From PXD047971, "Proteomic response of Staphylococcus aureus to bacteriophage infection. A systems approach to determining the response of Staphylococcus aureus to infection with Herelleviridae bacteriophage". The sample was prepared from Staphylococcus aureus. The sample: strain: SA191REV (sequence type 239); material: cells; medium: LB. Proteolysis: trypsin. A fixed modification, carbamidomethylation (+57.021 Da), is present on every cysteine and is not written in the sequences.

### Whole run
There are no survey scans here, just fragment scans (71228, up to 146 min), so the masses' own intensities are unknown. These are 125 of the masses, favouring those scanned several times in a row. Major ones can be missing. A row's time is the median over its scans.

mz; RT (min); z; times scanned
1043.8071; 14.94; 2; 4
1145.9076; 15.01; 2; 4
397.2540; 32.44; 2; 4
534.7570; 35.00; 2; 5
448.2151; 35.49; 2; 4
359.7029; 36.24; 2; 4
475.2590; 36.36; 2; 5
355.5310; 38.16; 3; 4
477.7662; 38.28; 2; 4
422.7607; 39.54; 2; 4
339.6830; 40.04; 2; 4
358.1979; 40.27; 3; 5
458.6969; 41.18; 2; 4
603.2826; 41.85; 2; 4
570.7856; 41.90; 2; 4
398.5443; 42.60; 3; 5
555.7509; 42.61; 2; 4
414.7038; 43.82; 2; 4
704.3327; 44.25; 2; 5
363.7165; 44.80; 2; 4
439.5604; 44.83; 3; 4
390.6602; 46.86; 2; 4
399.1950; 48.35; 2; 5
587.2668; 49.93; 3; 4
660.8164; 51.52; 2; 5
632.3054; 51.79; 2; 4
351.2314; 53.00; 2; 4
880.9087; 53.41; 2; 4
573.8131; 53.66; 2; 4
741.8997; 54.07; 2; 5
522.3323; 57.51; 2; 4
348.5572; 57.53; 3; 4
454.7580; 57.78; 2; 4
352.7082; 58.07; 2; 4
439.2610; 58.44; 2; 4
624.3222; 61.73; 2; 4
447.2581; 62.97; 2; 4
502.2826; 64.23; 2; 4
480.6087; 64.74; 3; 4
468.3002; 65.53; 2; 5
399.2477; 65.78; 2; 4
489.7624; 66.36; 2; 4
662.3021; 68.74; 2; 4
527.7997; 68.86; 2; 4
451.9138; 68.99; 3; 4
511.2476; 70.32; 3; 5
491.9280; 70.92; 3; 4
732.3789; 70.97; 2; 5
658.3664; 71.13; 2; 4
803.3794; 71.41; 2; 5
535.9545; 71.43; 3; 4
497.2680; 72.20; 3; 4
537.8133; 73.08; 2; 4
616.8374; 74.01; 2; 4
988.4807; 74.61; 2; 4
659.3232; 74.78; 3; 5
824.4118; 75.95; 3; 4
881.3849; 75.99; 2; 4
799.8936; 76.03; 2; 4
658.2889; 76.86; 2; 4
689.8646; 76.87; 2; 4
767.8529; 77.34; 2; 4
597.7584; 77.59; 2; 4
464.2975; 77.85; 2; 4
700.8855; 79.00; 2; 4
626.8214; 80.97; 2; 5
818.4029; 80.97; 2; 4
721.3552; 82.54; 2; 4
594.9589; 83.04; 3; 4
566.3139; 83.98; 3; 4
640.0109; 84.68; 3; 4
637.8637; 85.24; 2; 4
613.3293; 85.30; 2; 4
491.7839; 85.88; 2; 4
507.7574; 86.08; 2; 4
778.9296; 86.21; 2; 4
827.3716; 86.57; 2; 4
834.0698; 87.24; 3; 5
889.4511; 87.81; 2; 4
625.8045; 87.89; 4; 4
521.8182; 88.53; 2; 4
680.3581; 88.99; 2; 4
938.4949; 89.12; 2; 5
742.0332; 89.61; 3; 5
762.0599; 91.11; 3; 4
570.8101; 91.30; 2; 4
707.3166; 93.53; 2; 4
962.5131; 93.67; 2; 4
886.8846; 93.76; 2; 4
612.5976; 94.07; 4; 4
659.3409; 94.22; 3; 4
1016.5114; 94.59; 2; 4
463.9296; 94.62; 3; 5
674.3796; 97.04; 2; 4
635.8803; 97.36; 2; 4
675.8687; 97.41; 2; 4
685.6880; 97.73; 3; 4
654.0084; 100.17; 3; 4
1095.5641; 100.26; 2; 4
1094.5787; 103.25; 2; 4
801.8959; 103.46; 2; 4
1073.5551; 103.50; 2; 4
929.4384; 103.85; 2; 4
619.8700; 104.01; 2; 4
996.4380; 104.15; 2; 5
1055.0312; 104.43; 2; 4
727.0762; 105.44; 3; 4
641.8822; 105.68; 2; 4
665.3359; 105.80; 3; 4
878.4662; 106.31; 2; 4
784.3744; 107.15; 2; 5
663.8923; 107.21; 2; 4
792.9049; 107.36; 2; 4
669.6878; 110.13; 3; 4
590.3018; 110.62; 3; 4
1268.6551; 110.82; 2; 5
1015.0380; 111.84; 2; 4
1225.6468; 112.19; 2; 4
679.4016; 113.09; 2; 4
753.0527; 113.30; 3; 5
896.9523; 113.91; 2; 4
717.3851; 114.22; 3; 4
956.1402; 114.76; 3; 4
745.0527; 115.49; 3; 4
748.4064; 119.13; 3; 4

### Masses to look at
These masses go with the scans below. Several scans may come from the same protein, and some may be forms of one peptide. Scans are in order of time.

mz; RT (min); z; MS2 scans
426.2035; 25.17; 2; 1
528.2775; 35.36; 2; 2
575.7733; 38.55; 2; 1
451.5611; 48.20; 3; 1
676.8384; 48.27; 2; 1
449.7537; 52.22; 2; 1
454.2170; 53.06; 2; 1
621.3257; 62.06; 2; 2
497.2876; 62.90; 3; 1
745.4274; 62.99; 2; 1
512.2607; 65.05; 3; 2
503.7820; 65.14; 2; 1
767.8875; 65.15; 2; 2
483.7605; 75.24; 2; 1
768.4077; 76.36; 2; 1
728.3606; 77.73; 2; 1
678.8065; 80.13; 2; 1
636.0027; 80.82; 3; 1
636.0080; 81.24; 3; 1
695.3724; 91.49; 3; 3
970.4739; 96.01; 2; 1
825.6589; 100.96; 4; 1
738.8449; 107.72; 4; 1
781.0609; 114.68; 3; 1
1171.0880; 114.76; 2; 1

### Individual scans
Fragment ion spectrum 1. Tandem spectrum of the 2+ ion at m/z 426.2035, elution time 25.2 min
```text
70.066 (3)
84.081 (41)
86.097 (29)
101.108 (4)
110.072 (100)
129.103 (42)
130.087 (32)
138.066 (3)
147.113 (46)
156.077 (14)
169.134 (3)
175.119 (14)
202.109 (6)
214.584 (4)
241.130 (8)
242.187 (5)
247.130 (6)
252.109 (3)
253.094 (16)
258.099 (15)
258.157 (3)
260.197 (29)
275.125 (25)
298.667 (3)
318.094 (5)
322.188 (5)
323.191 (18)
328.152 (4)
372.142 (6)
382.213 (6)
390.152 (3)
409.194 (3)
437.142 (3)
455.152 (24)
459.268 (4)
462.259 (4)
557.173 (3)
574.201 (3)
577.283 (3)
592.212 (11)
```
Candidate: HHDSDLK - 99%
Peak identities: 84.081 (Imm-K-NH3) | 86.097 (Imm-L/I) | 101.108 (Imm-K) | 110.072 (Imm-H) | 129.103 (y1-H2O) | 130.087 (y1-NH3) | 147.113 (y1) | 242.187 (y2-H2O) | 247.130 (a2) | 253.094 (HD internal) | 260.197 (y2) | 275.125 (b2) | 318.094 (DSD internal) | 372.142 (b3-H2O) | 390.152 (b3) | 455.152 (HDSD internal) | 462.259 (y4) | 574.201 (b5-H2O) | 577.283 (y5) | 592.212 (b5)

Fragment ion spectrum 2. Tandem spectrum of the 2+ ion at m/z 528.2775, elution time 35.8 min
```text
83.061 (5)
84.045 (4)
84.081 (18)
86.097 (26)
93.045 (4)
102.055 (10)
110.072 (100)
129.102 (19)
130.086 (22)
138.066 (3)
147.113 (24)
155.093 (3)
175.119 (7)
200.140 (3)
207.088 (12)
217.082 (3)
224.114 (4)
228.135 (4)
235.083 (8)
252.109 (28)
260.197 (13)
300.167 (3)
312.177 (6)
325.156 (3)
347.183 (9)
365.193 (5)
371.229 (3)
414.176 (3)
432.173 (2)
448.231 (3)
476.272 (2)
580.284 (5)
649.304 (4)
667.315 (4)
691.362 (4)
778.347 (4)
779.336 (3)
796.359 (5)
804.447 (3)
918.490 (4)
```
Candidate: HNLTNSEIK - 99%
Peak identities: 84.045 (Imm-E-H2O) | 84.081 (Imm-K-NH3) | 86.097 (Imm-L/I) | 102.055 (Imm-E) | 110.072 (Imm-H) | 129.102 (y1-H2O) | 130.086 (y1-NH3) | 147.113 (y1) | 200.140 (NL-CO internal) | 217.082 (SE internal) | 224.114 (a2) | 228.135 (NL internal) | 235.083 (b2-NH3) | 252.109 (b2) | 260.197 (y2) | 325.156 (b6-H2O^2+) | 347.183 (b3-H2O) | 365.193 (b3) | 371.229 (y3-H2O) | 432.173 (TNSE internal) | 448.231 (b4-H2O) | 476.272 (y4) | 580.284 (b5) | 649.304 (b6-H2O) | 667.315 (b6) | 691.362 (y6) | 778.347 (b7-H2O) | 779.336 (b7-NH3) | 796.359 (b7) | 804.447 (y7) | 918.490 (y8)

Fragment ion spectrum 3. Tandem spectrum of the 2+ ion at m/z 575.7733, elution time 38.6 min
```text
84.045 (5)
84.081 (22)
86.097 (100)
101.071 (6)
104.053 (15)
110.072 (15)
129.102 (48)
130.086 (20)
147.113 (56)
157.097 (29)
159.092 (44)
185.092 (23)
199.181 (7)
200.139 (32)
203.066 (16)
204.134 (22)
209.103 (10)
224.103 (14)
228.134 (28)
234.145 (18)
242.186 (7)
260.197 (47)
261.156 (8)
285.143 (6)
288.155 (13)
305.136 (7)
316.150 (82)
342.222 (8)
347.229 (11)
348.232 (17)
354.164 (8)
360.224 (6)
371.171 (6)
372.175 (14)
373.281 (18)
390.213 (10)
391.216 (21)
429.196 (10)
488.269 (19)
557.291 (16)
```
Candidate: MSQEESVVNK - 55%; alternatively other - 45%
Peak identities: 84.045 (Imm-E-H2O) | 84.081 (Imm-K-NH3) | 101.071 (Imm-Q) | 104.053 (Imm-M) | 129.102 (y1-H2O) | 130.086 (y1-NH3) | 147.113 (y1) | 261.156 (y2) | 360.224 (y3)

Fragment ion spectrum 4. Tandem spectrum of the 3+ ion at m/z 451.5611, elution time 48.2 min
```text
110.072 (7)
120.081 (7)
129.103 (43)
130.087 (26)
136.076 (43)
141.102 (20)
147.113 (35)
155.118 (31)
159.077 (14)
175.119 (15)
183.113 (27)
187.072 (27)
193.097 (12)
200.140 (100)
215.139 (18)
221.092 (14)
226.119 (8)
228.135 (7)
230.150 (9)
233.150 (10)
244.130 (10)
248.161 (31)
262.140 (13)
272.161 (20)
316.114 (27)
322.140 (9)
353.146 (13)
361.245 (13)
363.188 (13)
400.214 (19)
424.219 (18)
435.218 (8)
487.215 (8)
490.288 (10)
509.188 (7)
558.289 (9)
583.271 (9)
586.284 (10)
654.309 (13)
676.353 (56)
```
Candidate: KDDQVLAGYTDK - 99%
Peak identities: 129.103 (y1-H2O) | 130.087 (y1-NH3) | 136.076 (Imm-Y) | 147.113 (y1) | 226.119 (b2-H2O) | 244.130 (b2) | 262.140 (y2) | 322.140 (GYT internal) | 363.188 (y3) | 487.215 (b4) | 558.289 (a5) | 583.271 (y5) | 586.284 (b5) | 654.309 (y6)

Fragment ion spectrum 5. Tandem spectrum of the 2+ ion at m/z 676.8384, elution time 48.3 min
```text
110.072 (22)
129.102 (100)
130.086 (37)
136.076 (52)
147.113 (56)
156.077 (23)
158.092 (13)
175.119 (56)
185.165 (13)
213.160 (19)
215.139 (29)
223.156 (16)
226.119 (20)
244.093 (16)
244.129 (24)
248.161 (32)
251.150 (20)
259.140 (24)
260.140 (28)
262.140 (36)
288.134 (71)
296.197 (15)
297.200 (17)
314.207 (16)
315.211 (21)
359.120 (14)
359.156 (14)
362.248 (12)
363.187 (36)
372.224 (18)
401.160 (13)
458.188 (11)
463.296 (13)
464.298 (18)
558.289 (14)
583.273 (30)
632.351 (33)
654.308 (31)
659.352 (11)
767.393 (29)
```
The same neutral mass as scan 4, at another charge and at about the same time. The peaks in common include that scan's b2, y1, y2, y3, y5 and y6.
Candidate: KDDQVLAGYTDK - 99%
Peak identities: 129.102 (y1-H2O) | 130.086 (y1-NH3) | 136.076 (Imm-Y) | 147.113 (y1) | 226.119 (b2-H2O) | 244.129 (b2) | 262.140 (y2) | 359.120 (DDQ internal) | 359.156 (b3) | 363.187 (y3) | 458.188 (DDQV internal) | 583.273 (y5) | 654.308 (y6) | 767.393 (y7)

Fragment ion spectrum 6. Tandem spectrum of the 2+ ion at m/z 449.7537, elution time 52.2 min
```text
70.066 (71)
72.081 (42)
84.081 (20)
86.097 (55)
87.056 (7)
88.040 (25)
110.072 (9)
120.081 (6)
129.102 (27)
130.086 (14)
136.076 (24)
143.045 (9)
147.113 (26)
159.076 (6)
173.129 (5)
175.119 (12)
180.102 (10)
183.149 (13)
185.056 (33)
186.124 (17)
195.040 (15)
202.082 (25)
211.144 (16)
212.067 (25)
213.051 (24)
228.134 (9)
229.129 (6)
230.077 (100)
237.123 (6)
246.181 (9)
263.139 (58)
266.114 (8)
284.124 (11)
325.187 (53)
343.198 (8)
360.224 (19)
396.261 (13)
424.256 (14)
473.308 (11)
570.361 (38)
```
Candidate: DNVPLNVK - 99%
Peak identities: 70.066 (Imm-P) | 72.081 (Imm-V) | 84.081 (Imm-K-NH3) | 86.097 (Imm-L/I) | 87.056 (Imm-N) | 88.040 (a1) | 129.102 (y1-H2O) | 130.086 (y1-NH3) | 147.113 (y1) | 183.149 (PL-CO internal) | 202.082 (a2) | 211.144 (PL internal) | 212.067 (b2-H2O) | 213.051 (b2-NH3) | 228.134 (LN internal) | 230.077 (b2) | 246.181 (y2) | 325.187 (PLN internal) | 343.198 (y3-NH3) | 360.224 (y3) | 424.256 (NVPL internal) | 473.308 (y4) | 570.361 (y5)

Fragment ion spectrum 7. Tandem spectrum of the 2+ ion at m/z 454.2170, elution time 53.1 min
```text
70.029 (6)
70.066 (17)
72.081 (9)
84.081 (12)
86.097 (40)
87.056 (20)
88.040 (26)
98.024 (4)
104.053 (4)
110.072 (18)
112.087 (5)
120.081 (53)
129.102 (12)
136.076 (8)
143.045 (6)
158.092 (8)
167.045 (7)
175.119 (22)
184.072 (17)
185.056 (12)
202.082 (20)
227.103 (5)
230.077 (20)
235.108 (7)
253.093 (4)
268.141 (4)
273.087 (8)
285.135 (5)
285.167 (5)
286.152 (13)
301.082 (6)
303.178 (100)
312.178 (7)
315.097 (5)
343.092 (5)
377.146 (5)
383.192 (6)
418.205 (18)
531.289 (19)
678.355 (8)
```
Candidate: NDFLDQR - 99%
Peak identities: 86.097 (Imm-L/I) | 87.056 (a1) | 88.040 (Imm-D) | 112.087 (Imm-R-NH3) | 120.081 (Imm-F) | 158.092 (y1-NH3) | 175.119 (y1) | 202.082 (a2) | 230.077 (b2) | 285.167 (y2-H2O) | 286.152 (y2-NH3) | 303.178 (y2) | 377.146 (b3) | 418.205 (y3) | 531.289 (y4) | 678.355 (y5)

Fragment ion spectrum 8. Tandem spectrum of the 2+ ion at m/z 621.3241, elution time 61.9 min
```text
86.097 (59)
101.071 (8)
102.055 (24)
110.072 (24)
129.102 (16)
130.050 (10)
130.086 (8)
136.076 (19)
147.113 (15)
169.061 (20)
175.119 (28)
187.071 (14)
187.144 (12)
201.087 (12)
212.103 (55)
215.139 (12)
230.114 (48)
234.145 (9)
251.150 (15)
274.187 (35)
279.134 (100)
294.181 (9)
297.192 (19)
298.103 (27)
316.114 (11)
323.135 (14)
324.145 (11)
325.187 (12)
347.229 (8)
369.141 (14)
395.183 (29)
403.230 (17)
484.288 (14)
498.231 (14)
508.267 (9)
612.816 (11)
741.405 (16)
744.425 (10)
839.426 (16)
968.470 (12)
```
Candidate: EGEAIAWHLSK selected as M+1 - 90%
Peak identities: 86.097 (Imm-L/I) | 102.055 (a1) | 110.072 (Imm-H) | 129.102 (y1-H2O) | 130.086 (y1-NH3) | 147.113 (y1) | 169.061 (b2-H2O) | 187.071 (b2) | 234.145 (y2) | 298.103 (b3-H2O) | 316.114 (b3) | 347.229 (y3) | 369.141 (b4-H2O) | 395.183 (AWH internal) | 484.288 (y4) | 508.267 (IAWH internal) | 741.405 (y6)

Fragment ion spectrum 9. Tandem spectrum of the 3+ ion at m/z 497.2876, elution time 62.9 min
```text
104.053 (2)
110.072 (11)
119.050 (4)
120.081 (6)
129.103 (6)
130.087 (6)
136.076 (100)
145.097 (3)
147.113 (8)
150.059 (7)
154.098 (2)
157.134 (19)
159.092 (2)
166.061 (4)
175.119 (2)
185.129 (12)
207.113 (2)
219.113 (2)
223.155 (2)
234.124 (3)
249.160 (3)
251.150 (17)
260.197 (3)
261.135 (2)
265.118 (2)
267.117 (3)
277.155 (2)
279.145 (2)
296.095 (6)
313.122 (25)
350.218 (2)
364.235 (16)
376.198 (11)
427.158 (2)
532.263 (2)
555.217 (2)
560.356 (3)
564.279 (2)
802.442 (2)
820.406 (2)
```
Candidate: IHLPVQSGNNAVLK - 90%
Peak identities: 110.072 (Imm-H) | 129.103 (y1-H2O) | 130.087 (y1-NH3) | 147.113 (y1) | 223.155 (a2) | 251.150 (b2) | 260.197 (y2) | 364.235 (b3) | 560.356 (b5) | 802.442 (y8)

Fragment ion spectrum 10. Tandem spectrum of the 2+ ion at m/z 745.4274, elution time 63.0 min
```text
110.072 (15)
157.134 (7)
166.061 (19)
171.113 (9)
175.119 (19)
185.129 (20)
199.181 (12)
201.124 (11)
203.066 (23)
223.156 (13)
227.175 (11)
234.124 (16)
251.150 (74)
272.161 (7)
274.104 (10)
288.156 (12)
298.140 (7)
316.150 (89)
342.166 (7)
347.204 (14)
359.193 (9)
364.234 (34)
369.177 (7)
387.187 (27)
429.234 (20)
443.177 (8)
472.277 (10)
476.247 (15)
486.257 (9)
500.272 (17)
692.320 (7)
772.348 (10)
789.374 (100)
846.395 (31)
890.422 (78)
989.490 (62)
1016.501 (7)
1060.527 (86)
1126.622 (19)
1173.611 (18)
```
Candidate: IHLPVQSGNNAVLK - 40%; alternatively other - 60%
Peak identities: 110.072 (Imm-H) | 223.156 (a2) | 251.150 (b2) | 364.234 (b3) | 1126.622 (y11)

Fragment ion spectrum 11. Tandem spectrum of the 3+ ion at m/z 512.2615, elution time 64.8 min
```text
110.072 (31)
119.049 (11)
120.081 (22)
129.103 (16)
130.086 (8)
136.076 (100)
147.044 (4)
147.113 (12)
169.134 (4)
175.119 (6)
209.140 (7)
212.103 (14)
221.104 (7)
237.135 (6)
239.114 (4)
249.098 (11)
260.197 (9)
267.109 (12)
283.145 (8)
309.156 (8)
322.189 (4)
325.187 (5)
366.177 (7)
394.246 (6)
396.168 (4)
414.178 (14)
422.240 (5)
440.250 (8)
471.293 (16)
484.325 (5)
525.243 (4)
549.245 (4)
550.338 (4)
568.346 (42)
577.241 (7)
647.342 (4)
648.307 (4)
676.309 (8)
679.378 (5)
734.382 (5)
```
Candidate: YFEHVYQPPNLK - 99%
Peak identities: 110.072 (Imm-H) | 120.081 (Imm-F) | 129.103 (y1-H2O) | 130.086 (y1-NH3) | 136.076 (Imm-Y) | 147.113 (y1) | 209.140 (HV-CO internal) | 212.103 (PN internal) | 237.135 (HV internal) | 239.114 (EH-CO internal) | 249.098 (EH-H2O internal) | 260.197 (y2) | 267.109 (EH internal) | 283.145 (a2) | 309.156 (PPN internal) | 325.187 (PNL internal) | 366.177 (EHV internal) | 396.168 (FEH-H2O internal) | 414.178 (FEH internal) | 422.240 (PPNL internal) | 471.293 (y4) | 549.245 (a4) | 568.346 (y5) | 577.241 (b4) | 676.309 (b5) | 679.378 (y6-NH3)

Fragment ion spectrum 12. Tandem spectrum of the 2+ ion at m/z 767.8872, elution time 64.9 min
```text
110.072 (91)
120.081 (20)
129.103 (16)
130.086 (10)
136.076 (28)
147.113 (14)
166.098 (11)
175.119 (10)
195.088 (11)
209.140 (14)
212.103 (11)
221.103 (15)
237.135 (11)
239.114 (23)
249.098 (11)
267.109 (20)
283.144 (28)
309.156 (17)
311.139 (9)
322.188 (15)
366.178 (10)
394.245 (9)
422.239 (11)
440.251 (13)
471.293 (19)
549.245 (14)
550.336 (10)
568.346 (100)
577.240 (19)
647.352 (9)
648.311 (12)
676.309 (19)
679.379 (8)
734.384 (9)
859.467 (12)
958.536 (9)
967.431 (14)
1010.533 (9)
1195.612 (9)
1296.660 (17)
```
The same neutral mass as scan 11, in a different charge state and at about the same time. The peaks in common include that scan's b4, b5, y1, y4 and y5.
Candidate: YFEHVYQPPNLK - 99%
Peak identities: 110.072 (Imm-H) | 120.081 (Imm-F) | 129.103 (y1-H2O) | 130.086 (y1-NH3) | 136.076 (Imm-Y) | 147.113 (y1) | 209.140 (HV-CO internal) | 212.103 (PN internal) | 237.135 (HV internal) | 249.098 (EH-H2O internal) | 267.109 (EH internal) | 283.144 (a2) | 309.156 (PPN internal) | 311.139 (b2) | 366.178 (EHV internal) | 422.239 (PPNL internal) | 471.293 (y4) | 549.245 (a4) | 568.346 (y5) | 577.240 (b4) | 648.311 (a5) | 676.309 (b5) | 679.379 (y6-NH3) | 859.467 (y7) | 958.536 (y8) | 967.431 (b7)
Probable second peptide in the scan: HTTGQYLSPVEFR, 2+, precursor 767.89. Ions: 175.119 (y1) | 239.114 (b2) | 322.188 (y2) | 647.352 (y5) | 734.384 (y6) | 1010.533 (y8) | 1195.612 (y10) | 1296.660 (y11)

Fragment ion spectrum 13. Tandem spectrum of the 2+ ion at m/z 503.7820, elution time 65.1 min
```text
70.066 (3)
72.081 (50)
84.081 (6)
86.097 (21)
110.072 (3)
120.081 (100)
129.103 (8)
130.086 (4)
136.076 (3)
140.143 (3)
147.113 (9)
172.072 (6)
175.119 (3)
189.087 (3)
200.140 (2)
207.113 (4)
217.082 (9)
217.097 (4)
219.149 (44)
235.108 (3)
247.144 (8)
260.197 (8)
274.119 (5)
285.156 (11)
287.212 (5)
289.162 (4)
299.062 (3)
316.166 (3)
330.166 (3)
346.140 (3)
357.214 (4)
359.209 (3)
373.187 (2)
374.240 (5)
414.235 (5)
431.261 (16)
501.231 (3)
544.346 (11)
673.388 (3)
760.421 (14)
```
Candidate: VFSEIGNLK - 99%
Peak identities: 72.081 (Imm-V) | 84.081 (Imm-K-NH3) | 86.097 (Imm-L/I) | 120.081 (Imm-F) | 129.103 (y1-H2O) | 130.086 (y1-NH3) | 147.113 (y1) | 172.072 (GN internal) | 189.087 (SE-CO internal) | 207.113 (FS-CO internal) | 217.082 (SE internal) | 217.097 (FS-H2O internal) | 219.149 (a2) | 235.108 (FS internal) | 247.144 (b2) | 260.197 (y2) | 285.156 (IGN internal) | 316.166 (b3-H2O) | 330.166 (SEI internal) | 357.214 (y3-NH3) | 374.240 (y3) | 414.235 (y4-NH3) | 431.261 (y4) | 544.346 (y5) | 673.388 (y6) | 760.421 (y7)

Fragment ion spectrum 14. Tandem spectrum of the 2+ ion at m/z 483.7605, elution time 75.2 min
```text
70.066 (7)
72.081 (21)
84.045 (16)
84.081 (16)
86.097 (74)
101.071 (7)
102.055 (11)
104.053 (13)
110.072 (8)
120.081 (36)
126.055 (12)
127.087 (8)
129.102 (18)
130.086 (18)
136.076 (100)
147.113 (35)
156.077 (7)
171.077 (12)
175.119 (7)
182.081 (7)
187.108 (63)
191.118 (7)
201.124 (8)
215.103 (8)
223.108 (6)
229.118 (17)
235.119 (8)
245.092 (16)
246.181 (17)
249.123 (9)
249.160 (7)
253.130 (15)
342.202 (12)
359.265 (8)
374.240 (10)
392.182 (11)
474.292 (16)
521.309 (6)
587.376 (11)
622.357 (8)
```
Candidate: ESYLDLVK - 99%
Peak identities: 72.081 (Imm-V) | 84.045 (Imm-E-H2O) | 84.081 (Imm-K-NH3) | 86.097 (Imm-L/I) | 102.055 (a1) | 129.102 (y1-H2O) | 130.086 (y1-NH3) | 136.076 (Imm-Y) | 147.113 (y1) | 201.124 (LD-CO internal) | 229.118 (LD internal) | 246.181 (y2) | 342.202 (LDL internal) | 359.265 (y3) | 392.182 (YLD internal) | 474.292 (y4) | 587.376 (y5)

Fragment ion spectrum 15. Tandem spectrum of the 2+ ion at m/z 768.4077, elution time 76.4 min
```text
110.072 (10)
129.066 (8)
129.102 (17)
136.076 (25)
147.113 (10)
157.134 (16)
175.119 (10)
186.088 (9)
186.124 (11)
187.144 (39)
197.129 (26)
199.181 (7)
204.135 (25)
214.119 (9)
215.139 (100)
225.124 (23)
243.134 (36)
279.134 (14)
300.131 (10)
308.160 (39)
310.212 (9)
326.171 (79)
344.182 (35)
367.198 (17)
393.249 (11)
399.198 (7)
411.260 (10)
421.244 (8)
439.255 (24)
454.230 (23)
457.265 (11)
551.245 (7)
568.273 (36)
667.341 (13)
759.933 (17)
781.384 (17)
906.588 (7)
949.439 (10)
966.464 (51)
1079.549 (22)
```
Candidate: EITLLGQNVNSYGK - 99%
Peak identities: 129.102 (y1-H2O) | 136.076 (Imm-Y) | 147.113 (y1) | 186.088 (GQ internal) | 186.124 (y2-H2O) | 204.135 (y2) | 214.119 (NV internal) | 215.139 (a2) | 225.124 (b2-H2O) | 243.134 (b2) | 300.131 (GQN internal) | 326.171 (b3-H2O) | 344.182 (b3) | 367.198 (y3) | 399.198 (GQNV internal) | 439.255 (b4-H2O) | 454.230 (y4) | 457.265 (b4) | 551.245 (y5-NH3) | 568.273 (y5) | 667.341 (y6) | 781.384 (y7) | 949.439 (y9-NH3) | 966.464 (y9) | 1079.549 (y10)

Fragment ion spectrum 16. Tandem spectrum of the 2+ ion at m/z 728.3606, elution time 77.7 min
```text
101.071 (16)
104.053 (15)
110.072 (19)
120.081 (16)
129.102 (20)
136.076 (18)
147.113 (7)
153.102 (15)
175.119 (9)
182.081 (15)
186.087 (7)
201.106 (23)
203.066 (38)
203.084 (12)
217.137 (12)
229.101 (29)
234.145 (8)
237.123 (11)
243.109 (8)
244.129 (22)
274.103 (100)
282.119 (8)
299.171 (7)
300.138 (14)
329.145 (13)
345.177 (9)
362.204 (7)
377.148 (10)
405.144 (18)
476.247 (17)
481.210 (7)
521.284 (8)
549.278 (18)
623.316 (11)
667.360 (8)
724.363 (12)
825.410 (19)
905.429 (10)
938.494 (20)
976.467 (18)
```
Candidate: SDAMILTTFNQSK - 99%
Peak identities: 101.071 (Imm-Q) | 104.053 (Imm-M) | 120.081 (Imm-F) | 129.102 (y1-H2O) | 147.113 (y1) | 203.066 (b2) | 203.084 (AM internal) | 234.145 (y2) | 243.109 (NQ internal) | 274.103 (b3) | 345.177 (y3-NH3) | 362.204 (y3) | 377.148 (a4) | 405.144 (b4) | 476.247 (y4) | 623.316 (y5) | 724.363 (y6) | 825.410 (y7) | 938.494 (y8)

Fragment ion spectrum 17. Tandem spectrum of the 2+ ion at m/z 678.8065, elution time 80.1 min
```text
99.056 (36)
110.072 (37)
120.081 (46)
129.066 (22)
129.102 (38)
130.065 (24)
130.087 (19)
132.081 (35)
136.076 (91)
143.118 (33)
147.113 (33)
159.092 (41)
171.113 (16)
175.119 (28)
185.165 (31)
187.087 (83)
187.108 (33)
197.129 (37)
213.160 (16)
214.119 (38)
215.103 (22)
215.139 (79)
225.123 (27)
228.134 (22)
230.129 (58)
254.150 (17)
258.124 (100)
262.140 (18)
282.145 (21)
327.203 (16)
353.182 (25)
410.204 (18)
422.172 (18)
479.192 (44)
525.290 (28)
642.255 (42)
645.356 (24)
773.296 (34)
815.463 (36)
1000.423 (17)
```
Candidate: AWVNIMYGCDK - 99%
Peak identities: 129.102 (y1-H2O) | 130.087 (y1-NH3) | 136.076 (Imm-Y) | 147.113 (y1) | 159.092 (Imm-W) | 230.129 (a2) | 258.124 (b2) | 262.140 (y2) | 327.203 (VNI internal) | 422.172 (y3) | 479.192 (y4) | 642.255 (y5) | 773.296 (y6) | 1000.423 (y8)

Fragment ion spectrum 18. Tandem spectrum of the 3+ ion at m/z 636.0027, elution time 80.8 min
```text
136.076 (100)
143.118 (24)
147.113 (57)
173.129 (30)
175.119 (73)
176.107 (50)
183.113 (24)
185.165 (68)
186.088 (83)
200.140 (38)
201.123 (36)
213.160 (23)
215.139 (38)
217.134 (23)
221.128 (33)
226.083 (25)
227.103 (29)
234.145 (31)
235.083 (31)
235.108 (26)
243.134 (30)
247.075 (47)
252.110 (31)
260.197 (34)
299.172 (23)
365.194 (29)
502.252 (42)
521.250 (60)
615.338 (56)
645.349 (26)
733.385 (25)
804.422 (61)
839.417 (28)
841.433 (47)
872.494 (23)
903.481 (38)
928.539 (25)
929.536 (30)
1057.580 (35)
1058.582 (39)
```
Candidate: NIHHLPEILEEAYLSK - 80%; alternatively other - 20%
Peak identities: 136.076 (Imm-Y) | 147.113 (y1) | 200.140 (a2) | 234.145 (y2) | 365.194 (b3) | 502.252 (b4) | 615.338 (b5) | 839.417 (y7) | 841.433 (b7)

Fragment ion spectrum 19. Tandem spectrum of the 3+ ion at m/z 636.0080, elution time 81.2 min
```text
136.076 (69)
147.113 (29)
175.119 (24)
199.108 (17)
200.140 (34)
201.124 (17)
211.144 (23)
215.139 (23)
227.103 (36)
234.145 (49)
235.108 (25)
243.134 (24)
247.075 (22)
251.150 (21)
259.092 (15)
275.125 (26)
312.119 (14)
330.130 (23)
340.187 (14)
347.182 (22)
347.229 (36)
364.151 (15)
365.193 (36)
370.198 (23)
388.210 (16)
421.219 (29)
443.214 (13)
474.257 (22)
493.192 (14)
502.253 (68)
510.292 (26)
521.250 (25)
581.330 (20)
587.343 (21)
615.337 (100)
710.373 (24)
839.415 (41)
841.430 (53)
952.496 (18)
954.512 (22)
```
Candidate: NIHHLPEILEEAYLSK - 99%
Peak identities: 136.076 (Imm-Y) | 147.113 (y1) | 199.108 (PE-CO internal) | 200.140 (a2) | 201.124 (LS internal) | 211.144 (LP internal) | 215.139 (EI-CO internal) | 227.103 (PE internal) | 234.145 (y2) | 235.108 (AY internal) | 243.134 (EI internal) | 251.150 (IH internal) | 259.092 (EE internal) | 275.125 (HH internal) | 312.119 (EEA-H2O internal) | 330.130 (EEA internal) | 340.187 (LPE internal) | 347.182 (b3-H2O) | 347.229 (y3) | 364.151 (EAY internal) | 365.193 (b3) | 388.210 (IHH internal) | 421.219 (b7^2+) | 443.214 (LEEA internal) | 474.257 (a4) | 493.192 (EEAY internal) | 502.253 (b4) | 510.292 (y4) | 581.330 (y5) | 587.343 (a5) | 615.337 (b5) | 710.373 (y6) | 839.415 (y7) | 841.430 (b7) | 952.496 (y8) | 954.512 (b8)

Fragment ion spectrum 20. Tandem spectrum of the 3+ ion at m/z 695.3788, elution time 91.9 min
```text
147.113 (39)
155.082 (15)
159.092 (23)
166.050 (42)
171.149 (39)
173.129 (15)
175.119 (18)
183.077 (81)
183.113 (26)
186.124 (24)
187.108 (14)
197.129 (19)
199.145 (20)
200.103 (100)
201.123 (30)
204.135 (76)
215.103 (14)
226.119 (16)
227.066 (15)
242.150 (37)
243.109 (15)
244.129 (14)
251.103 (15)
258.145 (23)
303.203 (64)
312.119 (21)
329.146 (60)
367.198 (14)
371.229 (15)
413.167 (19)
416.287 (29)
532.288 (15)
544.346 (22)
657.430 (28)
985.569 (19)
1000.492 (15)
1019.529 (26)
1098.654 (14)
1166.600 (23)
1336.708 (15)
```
Candidate: AQEVDSIDKLDNVIQIVGK - 99%
Peak identities: 147.113 (y1) | 173.129 (SI-CO internal) | 183.077 (b2-NH3) | 183.113 (SI-H2O internal) | 186.124 (y2-H2O) | 187.108 (y2-NH3) | 200.103 (b2) | 201.123 (SI internal) | 204.135 (y2) | 215.103 (VD internal) | 242.150 (IQ internal) | 244.129 (DK internal) | 303.203 (y3) | 312.119 (b3-NH3) | 329.146 (b3) | 416.287 (y4) | 544.346 (y5) | 657.430 (y6) | 985.569 (y9) | 1098.654 (y10)

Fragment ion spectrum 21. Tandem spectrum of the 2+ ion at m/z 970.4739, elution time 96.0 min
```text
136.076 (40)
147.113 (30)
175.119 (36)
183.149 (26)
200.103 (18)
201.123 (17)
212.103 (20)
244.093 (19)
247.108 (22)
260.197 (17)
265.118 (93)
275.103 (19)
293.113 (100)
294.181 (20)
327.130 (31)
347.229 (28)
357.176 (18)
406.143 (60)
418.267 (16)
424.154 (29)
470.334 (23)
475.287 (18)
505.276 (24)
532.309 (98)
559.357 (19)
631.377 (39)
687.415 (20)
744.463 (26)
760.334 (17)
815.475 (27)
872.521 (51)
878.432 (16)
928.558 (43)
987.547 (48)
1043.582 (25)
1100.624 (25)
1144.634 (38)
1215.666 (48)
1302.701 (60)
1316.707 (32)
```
Candidate: none found

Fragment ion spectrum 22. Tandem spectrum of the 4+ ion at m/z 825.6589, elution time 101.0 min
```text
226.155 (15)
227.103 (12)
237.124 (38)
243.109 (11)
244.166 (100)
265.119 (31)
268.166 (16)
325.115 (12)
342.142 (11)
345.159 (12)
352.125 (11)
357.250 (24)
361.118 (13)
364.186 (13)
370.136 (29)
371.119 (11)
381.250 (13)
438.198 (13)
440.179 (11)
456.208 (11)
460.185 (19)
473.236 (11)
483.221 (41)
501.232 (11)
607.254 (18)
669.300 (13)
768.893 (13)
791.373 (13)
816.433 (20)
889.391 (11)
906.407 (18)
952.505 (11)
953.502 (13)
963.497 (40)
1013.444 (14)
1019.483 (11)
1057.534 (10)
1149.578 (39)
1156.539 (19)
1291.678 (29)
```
Candidate: SYQNVDMIFGTHNIHHLPEILEEAYLSK selected as M+1 - 25%; alternatively SYQN[Deamidated]VDMIFGTHNIHHLPEILEEAYLSK - 10%; alternatively other - 65%
A deamidated peptide is hard to tell from a heavier isotope of the unmodified one.
Peak identities, assuming the first: 952.505 (y8) | 953.502 (y16^2+) | 1291.678 (y11)

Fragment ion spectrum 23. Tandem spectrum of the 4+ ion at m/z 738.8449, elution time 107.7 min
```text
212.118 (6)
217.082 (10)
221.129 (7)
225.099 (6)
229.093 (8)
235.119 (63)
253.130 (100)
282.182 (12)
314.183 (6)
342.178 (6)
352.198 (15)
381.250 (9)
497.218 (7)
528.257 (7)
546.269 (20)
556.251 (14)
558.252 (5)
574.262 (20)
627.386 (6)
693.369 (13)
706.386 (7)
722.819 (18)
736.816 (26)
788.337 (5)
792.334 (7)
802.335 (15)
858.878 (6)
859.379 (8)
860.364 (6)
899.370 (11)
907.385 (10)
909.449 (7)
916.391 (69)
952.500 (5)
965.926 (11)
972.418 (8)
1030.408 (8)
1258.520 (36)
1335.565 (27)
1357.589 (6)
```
Candidate: FTTSHPWDFTDHMIDVISEGGNIVPH - 90%
Peak identities: 217.082 (TD internal) | 221.129 (a2) | 225.099 (SH internal) | 229.093 (GGN internal) | 235.119 (y2-H2O) | 253.130 (y2) | 342.178 (GGNI internal) | 352.198 (y3) | 497.218 (DHMI internal) | 546.269 (a5) | 556.251 (b5-H2O) | 574.262 (b5) | 693.369 (y7) | 736.816 (b12^2+) | 802.335 (b13^2+) | 858.878 (b14^2+) | 859.379 (b14^2+ 13C) | 907.385 (b15-H2O^2+) | 909.449 (y9) | 916.391 (b15^2+) | 965.926 (b16^2+) | 972.418 (b8) | 1335.565 (b11)

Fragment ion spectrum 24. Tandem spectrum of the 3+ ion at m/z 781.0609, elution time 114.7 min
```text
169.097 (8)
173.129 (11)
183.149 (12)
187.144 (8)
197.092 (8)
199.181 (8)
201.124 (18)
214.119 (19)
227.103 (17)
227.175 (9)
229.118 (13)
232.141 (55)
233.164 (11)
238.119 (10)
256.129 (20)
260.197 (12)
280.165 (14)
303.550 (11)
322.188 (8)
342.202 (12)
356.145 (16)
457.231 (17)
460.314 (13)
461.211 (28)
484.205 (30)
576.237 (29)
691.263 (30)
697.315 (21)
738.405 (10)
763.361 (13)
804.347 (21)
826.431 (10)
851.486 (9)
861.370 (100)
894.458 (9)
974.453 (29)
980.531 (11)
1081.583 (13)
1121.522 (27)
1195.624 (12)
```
Candidate: VNPEEQPISILFLGIDDNDGR - 99%
Peak identities: 173.129 (IS-CO internal) | 197.092 (b2-NH3) | 199.181 (IL-CO internal) | 201.124 (IS internal) | 214.119 (b2) | 227.103 (PE internal) | 227.175 (IL internal) | 229.118 (ID internal) | 232.141 (y2) | 356.145 (PEE internal) | 461.211 (y4) | 484.205 (PEEQ internal) | 576.237 (y5) | 691.263 (y6) | 697.315 (b6) | 804.347 (y7) | 861.370 (y8) | 974.453 (y9) | 1121.522 (y10)

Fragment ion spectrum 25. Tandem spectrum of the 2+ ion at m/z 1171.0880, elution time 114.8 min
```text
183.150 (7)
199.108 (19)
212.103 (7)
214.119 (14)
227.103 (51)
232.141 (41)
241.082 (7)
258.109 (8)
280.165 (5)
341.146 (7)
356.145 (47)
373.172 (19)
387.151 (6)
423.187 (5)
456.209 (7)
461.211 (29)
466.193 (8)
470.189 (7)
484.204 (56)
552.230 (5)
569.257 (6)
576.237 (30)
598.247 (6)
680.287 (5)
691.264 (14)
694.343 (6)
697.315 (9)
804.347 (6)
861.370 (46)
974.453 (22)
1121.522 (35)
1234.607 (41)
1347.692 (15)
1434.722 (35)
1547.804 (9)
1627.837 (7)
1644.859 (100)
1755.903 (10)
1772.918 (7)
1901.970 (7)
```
Same neutral mass as scan 24, in a different charge state and at about the same time. The peaks in common include that scan's y2, y4, y5, y6, y7, y8, y9 and y10.
Candidate: VNPEEQPISILFLGIDDNDGR - 99%
Peak identities: 199.108 (PE-CO internal) | 212.103 (NP internal) | 214.119 (b2) | 227.103 (PE internal) | 232.141 (y2) | 258.109 (EQ internal) | 341.146 (NPE internal) | 356.145 (PEE internal) | 387.151 (EEQ internal) | 423.187 (b4-NH3) | 461.211 (y4) | 470.189 (NPEE internal) | 484.204 (PEEQ internal) | 552.230 (b5-NH3) | 569.257 (b5) | 576.237 (y5) | 680.287 (b6-NH3) | 691.264 (y6) | 694.343 (PEEQPI internal) | 697.315 (b6) | 804.347 (y7) | 861.370 (y8) | 974.453 (y9) | 1121.522 (y10) | 1234.607 (y11) | 1347.692 (y12) | 1434.722 (y13) | 1547.804 (y14) | 1627.837 (y15-NH3) | 1644.859 (y15) | 1755.903 (y16-NH3) | 1772.918 (y16) | 1901.970 (y17)

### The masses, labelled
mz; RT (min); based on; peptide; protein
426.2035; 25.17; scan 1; HHDSDLK; Cell envelope-related transcriptional attenuator domain-containing protein (A0A2C9TWJ8)
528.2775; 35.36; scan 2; HNLTNSEIK; Cell envelope-related transcriptional attenuator domain-containing protein (A0A2C9TWJ8)
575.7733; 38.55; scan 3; MSQEESVVNK (uncertain); miaB, if the peptide is right
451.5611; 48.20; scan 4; KDDQVLAGYTDK; miaB
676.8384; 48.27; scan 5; KDDQVLAGYTDK; miaB
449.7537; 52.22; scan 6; DNVPLNVK; miaB
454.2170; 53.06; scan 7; NDFLDQR; Cell envelope-related transcriptional attenuator domain-containing protein (A0A2C9TWJ8)
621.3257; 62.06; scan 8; EGEAIAWHLSK selected as M+1; topA
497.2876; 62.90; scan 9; IHLPVQSGNNAVLK; miaB
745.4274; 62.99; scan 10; IHLPVQSGNNAVLK (only a guess); miaB, if the peptide is right
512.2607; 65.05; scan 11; YFEHVYQPPNLK; miaB
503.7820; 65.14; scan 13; VFSEIGNLK; miaB
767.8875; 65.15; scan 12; YFEHVYQPPNLK; miaB
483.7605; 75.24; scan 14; ESYLDLVK; miaB
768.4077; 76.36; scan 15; EITLLGQNVNSYGK; miaB
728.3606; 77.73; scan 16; SDAMILTTFNQSK; Cell envelope-related transcriptional attenuator domain-containing protein (A0A2C9TWJ8)
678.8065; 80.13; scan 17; AWVNIMYGCDK; miaB
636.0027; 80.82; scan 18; NIHHLPEILEEAYLSK (uncertain); miaB, if the peptide is right
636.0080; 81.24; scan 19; NIHHLPEILEEAYLSK; miaB
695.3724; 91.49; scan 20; AQEVDSIDKLDNVIQIVGK; Cell envelope-related transcriptional attenuator domain-containing protein (A0A2C9TWJ8)
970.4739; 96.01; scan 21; unknown; -
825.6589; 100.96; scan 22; SYQNVDMIFGTHNIHHLPEILEEAYLSK selected as M+1 (only a guess); miaB, if the peptide is right
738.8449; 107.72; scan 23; FTTSHPWDFTDHMIDVISEGGNIVPH; miaB
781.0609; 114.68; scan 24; VNPEEQPISILFLGIDDNDGR; Cell envelope-related transcriptional attenuator domain-containing protein (A0A2C9TWJ8)
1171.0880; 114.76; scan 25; VNPEEQPISILFLGIDDNDGR; Cell envelope-related transcriptional attenuator domain-containing protein (A0A2C9TWJ8)

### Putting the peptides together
- Scans 1, 2, 7, 16, 20, 24 and 25: 6 peptides of Cell envelope-related transcriptional attenuator domain-containing protein (EP54_04930, A0A2C9TWJ8). These scans cover residues 55-75, 87-99, 210-216, 232-250, 254-262 and 320-326 of its 405 residues.
- Scans 4, 5, 6, 9, 11, 12, 13, 14, 15, 17, 19 and 23: 10 peptides of tRNA-2-methylthio-N(6)-dimethylallyladenosine synthase (miaB, Q99UI1). These scans cover residues 28-39, 123-131, 173-188, 215-225, 261-274, 300-339, 348-355, 415-422 and 459-470 of its 514 residues. Scans 3, 10, 18 and 22 may belong here too.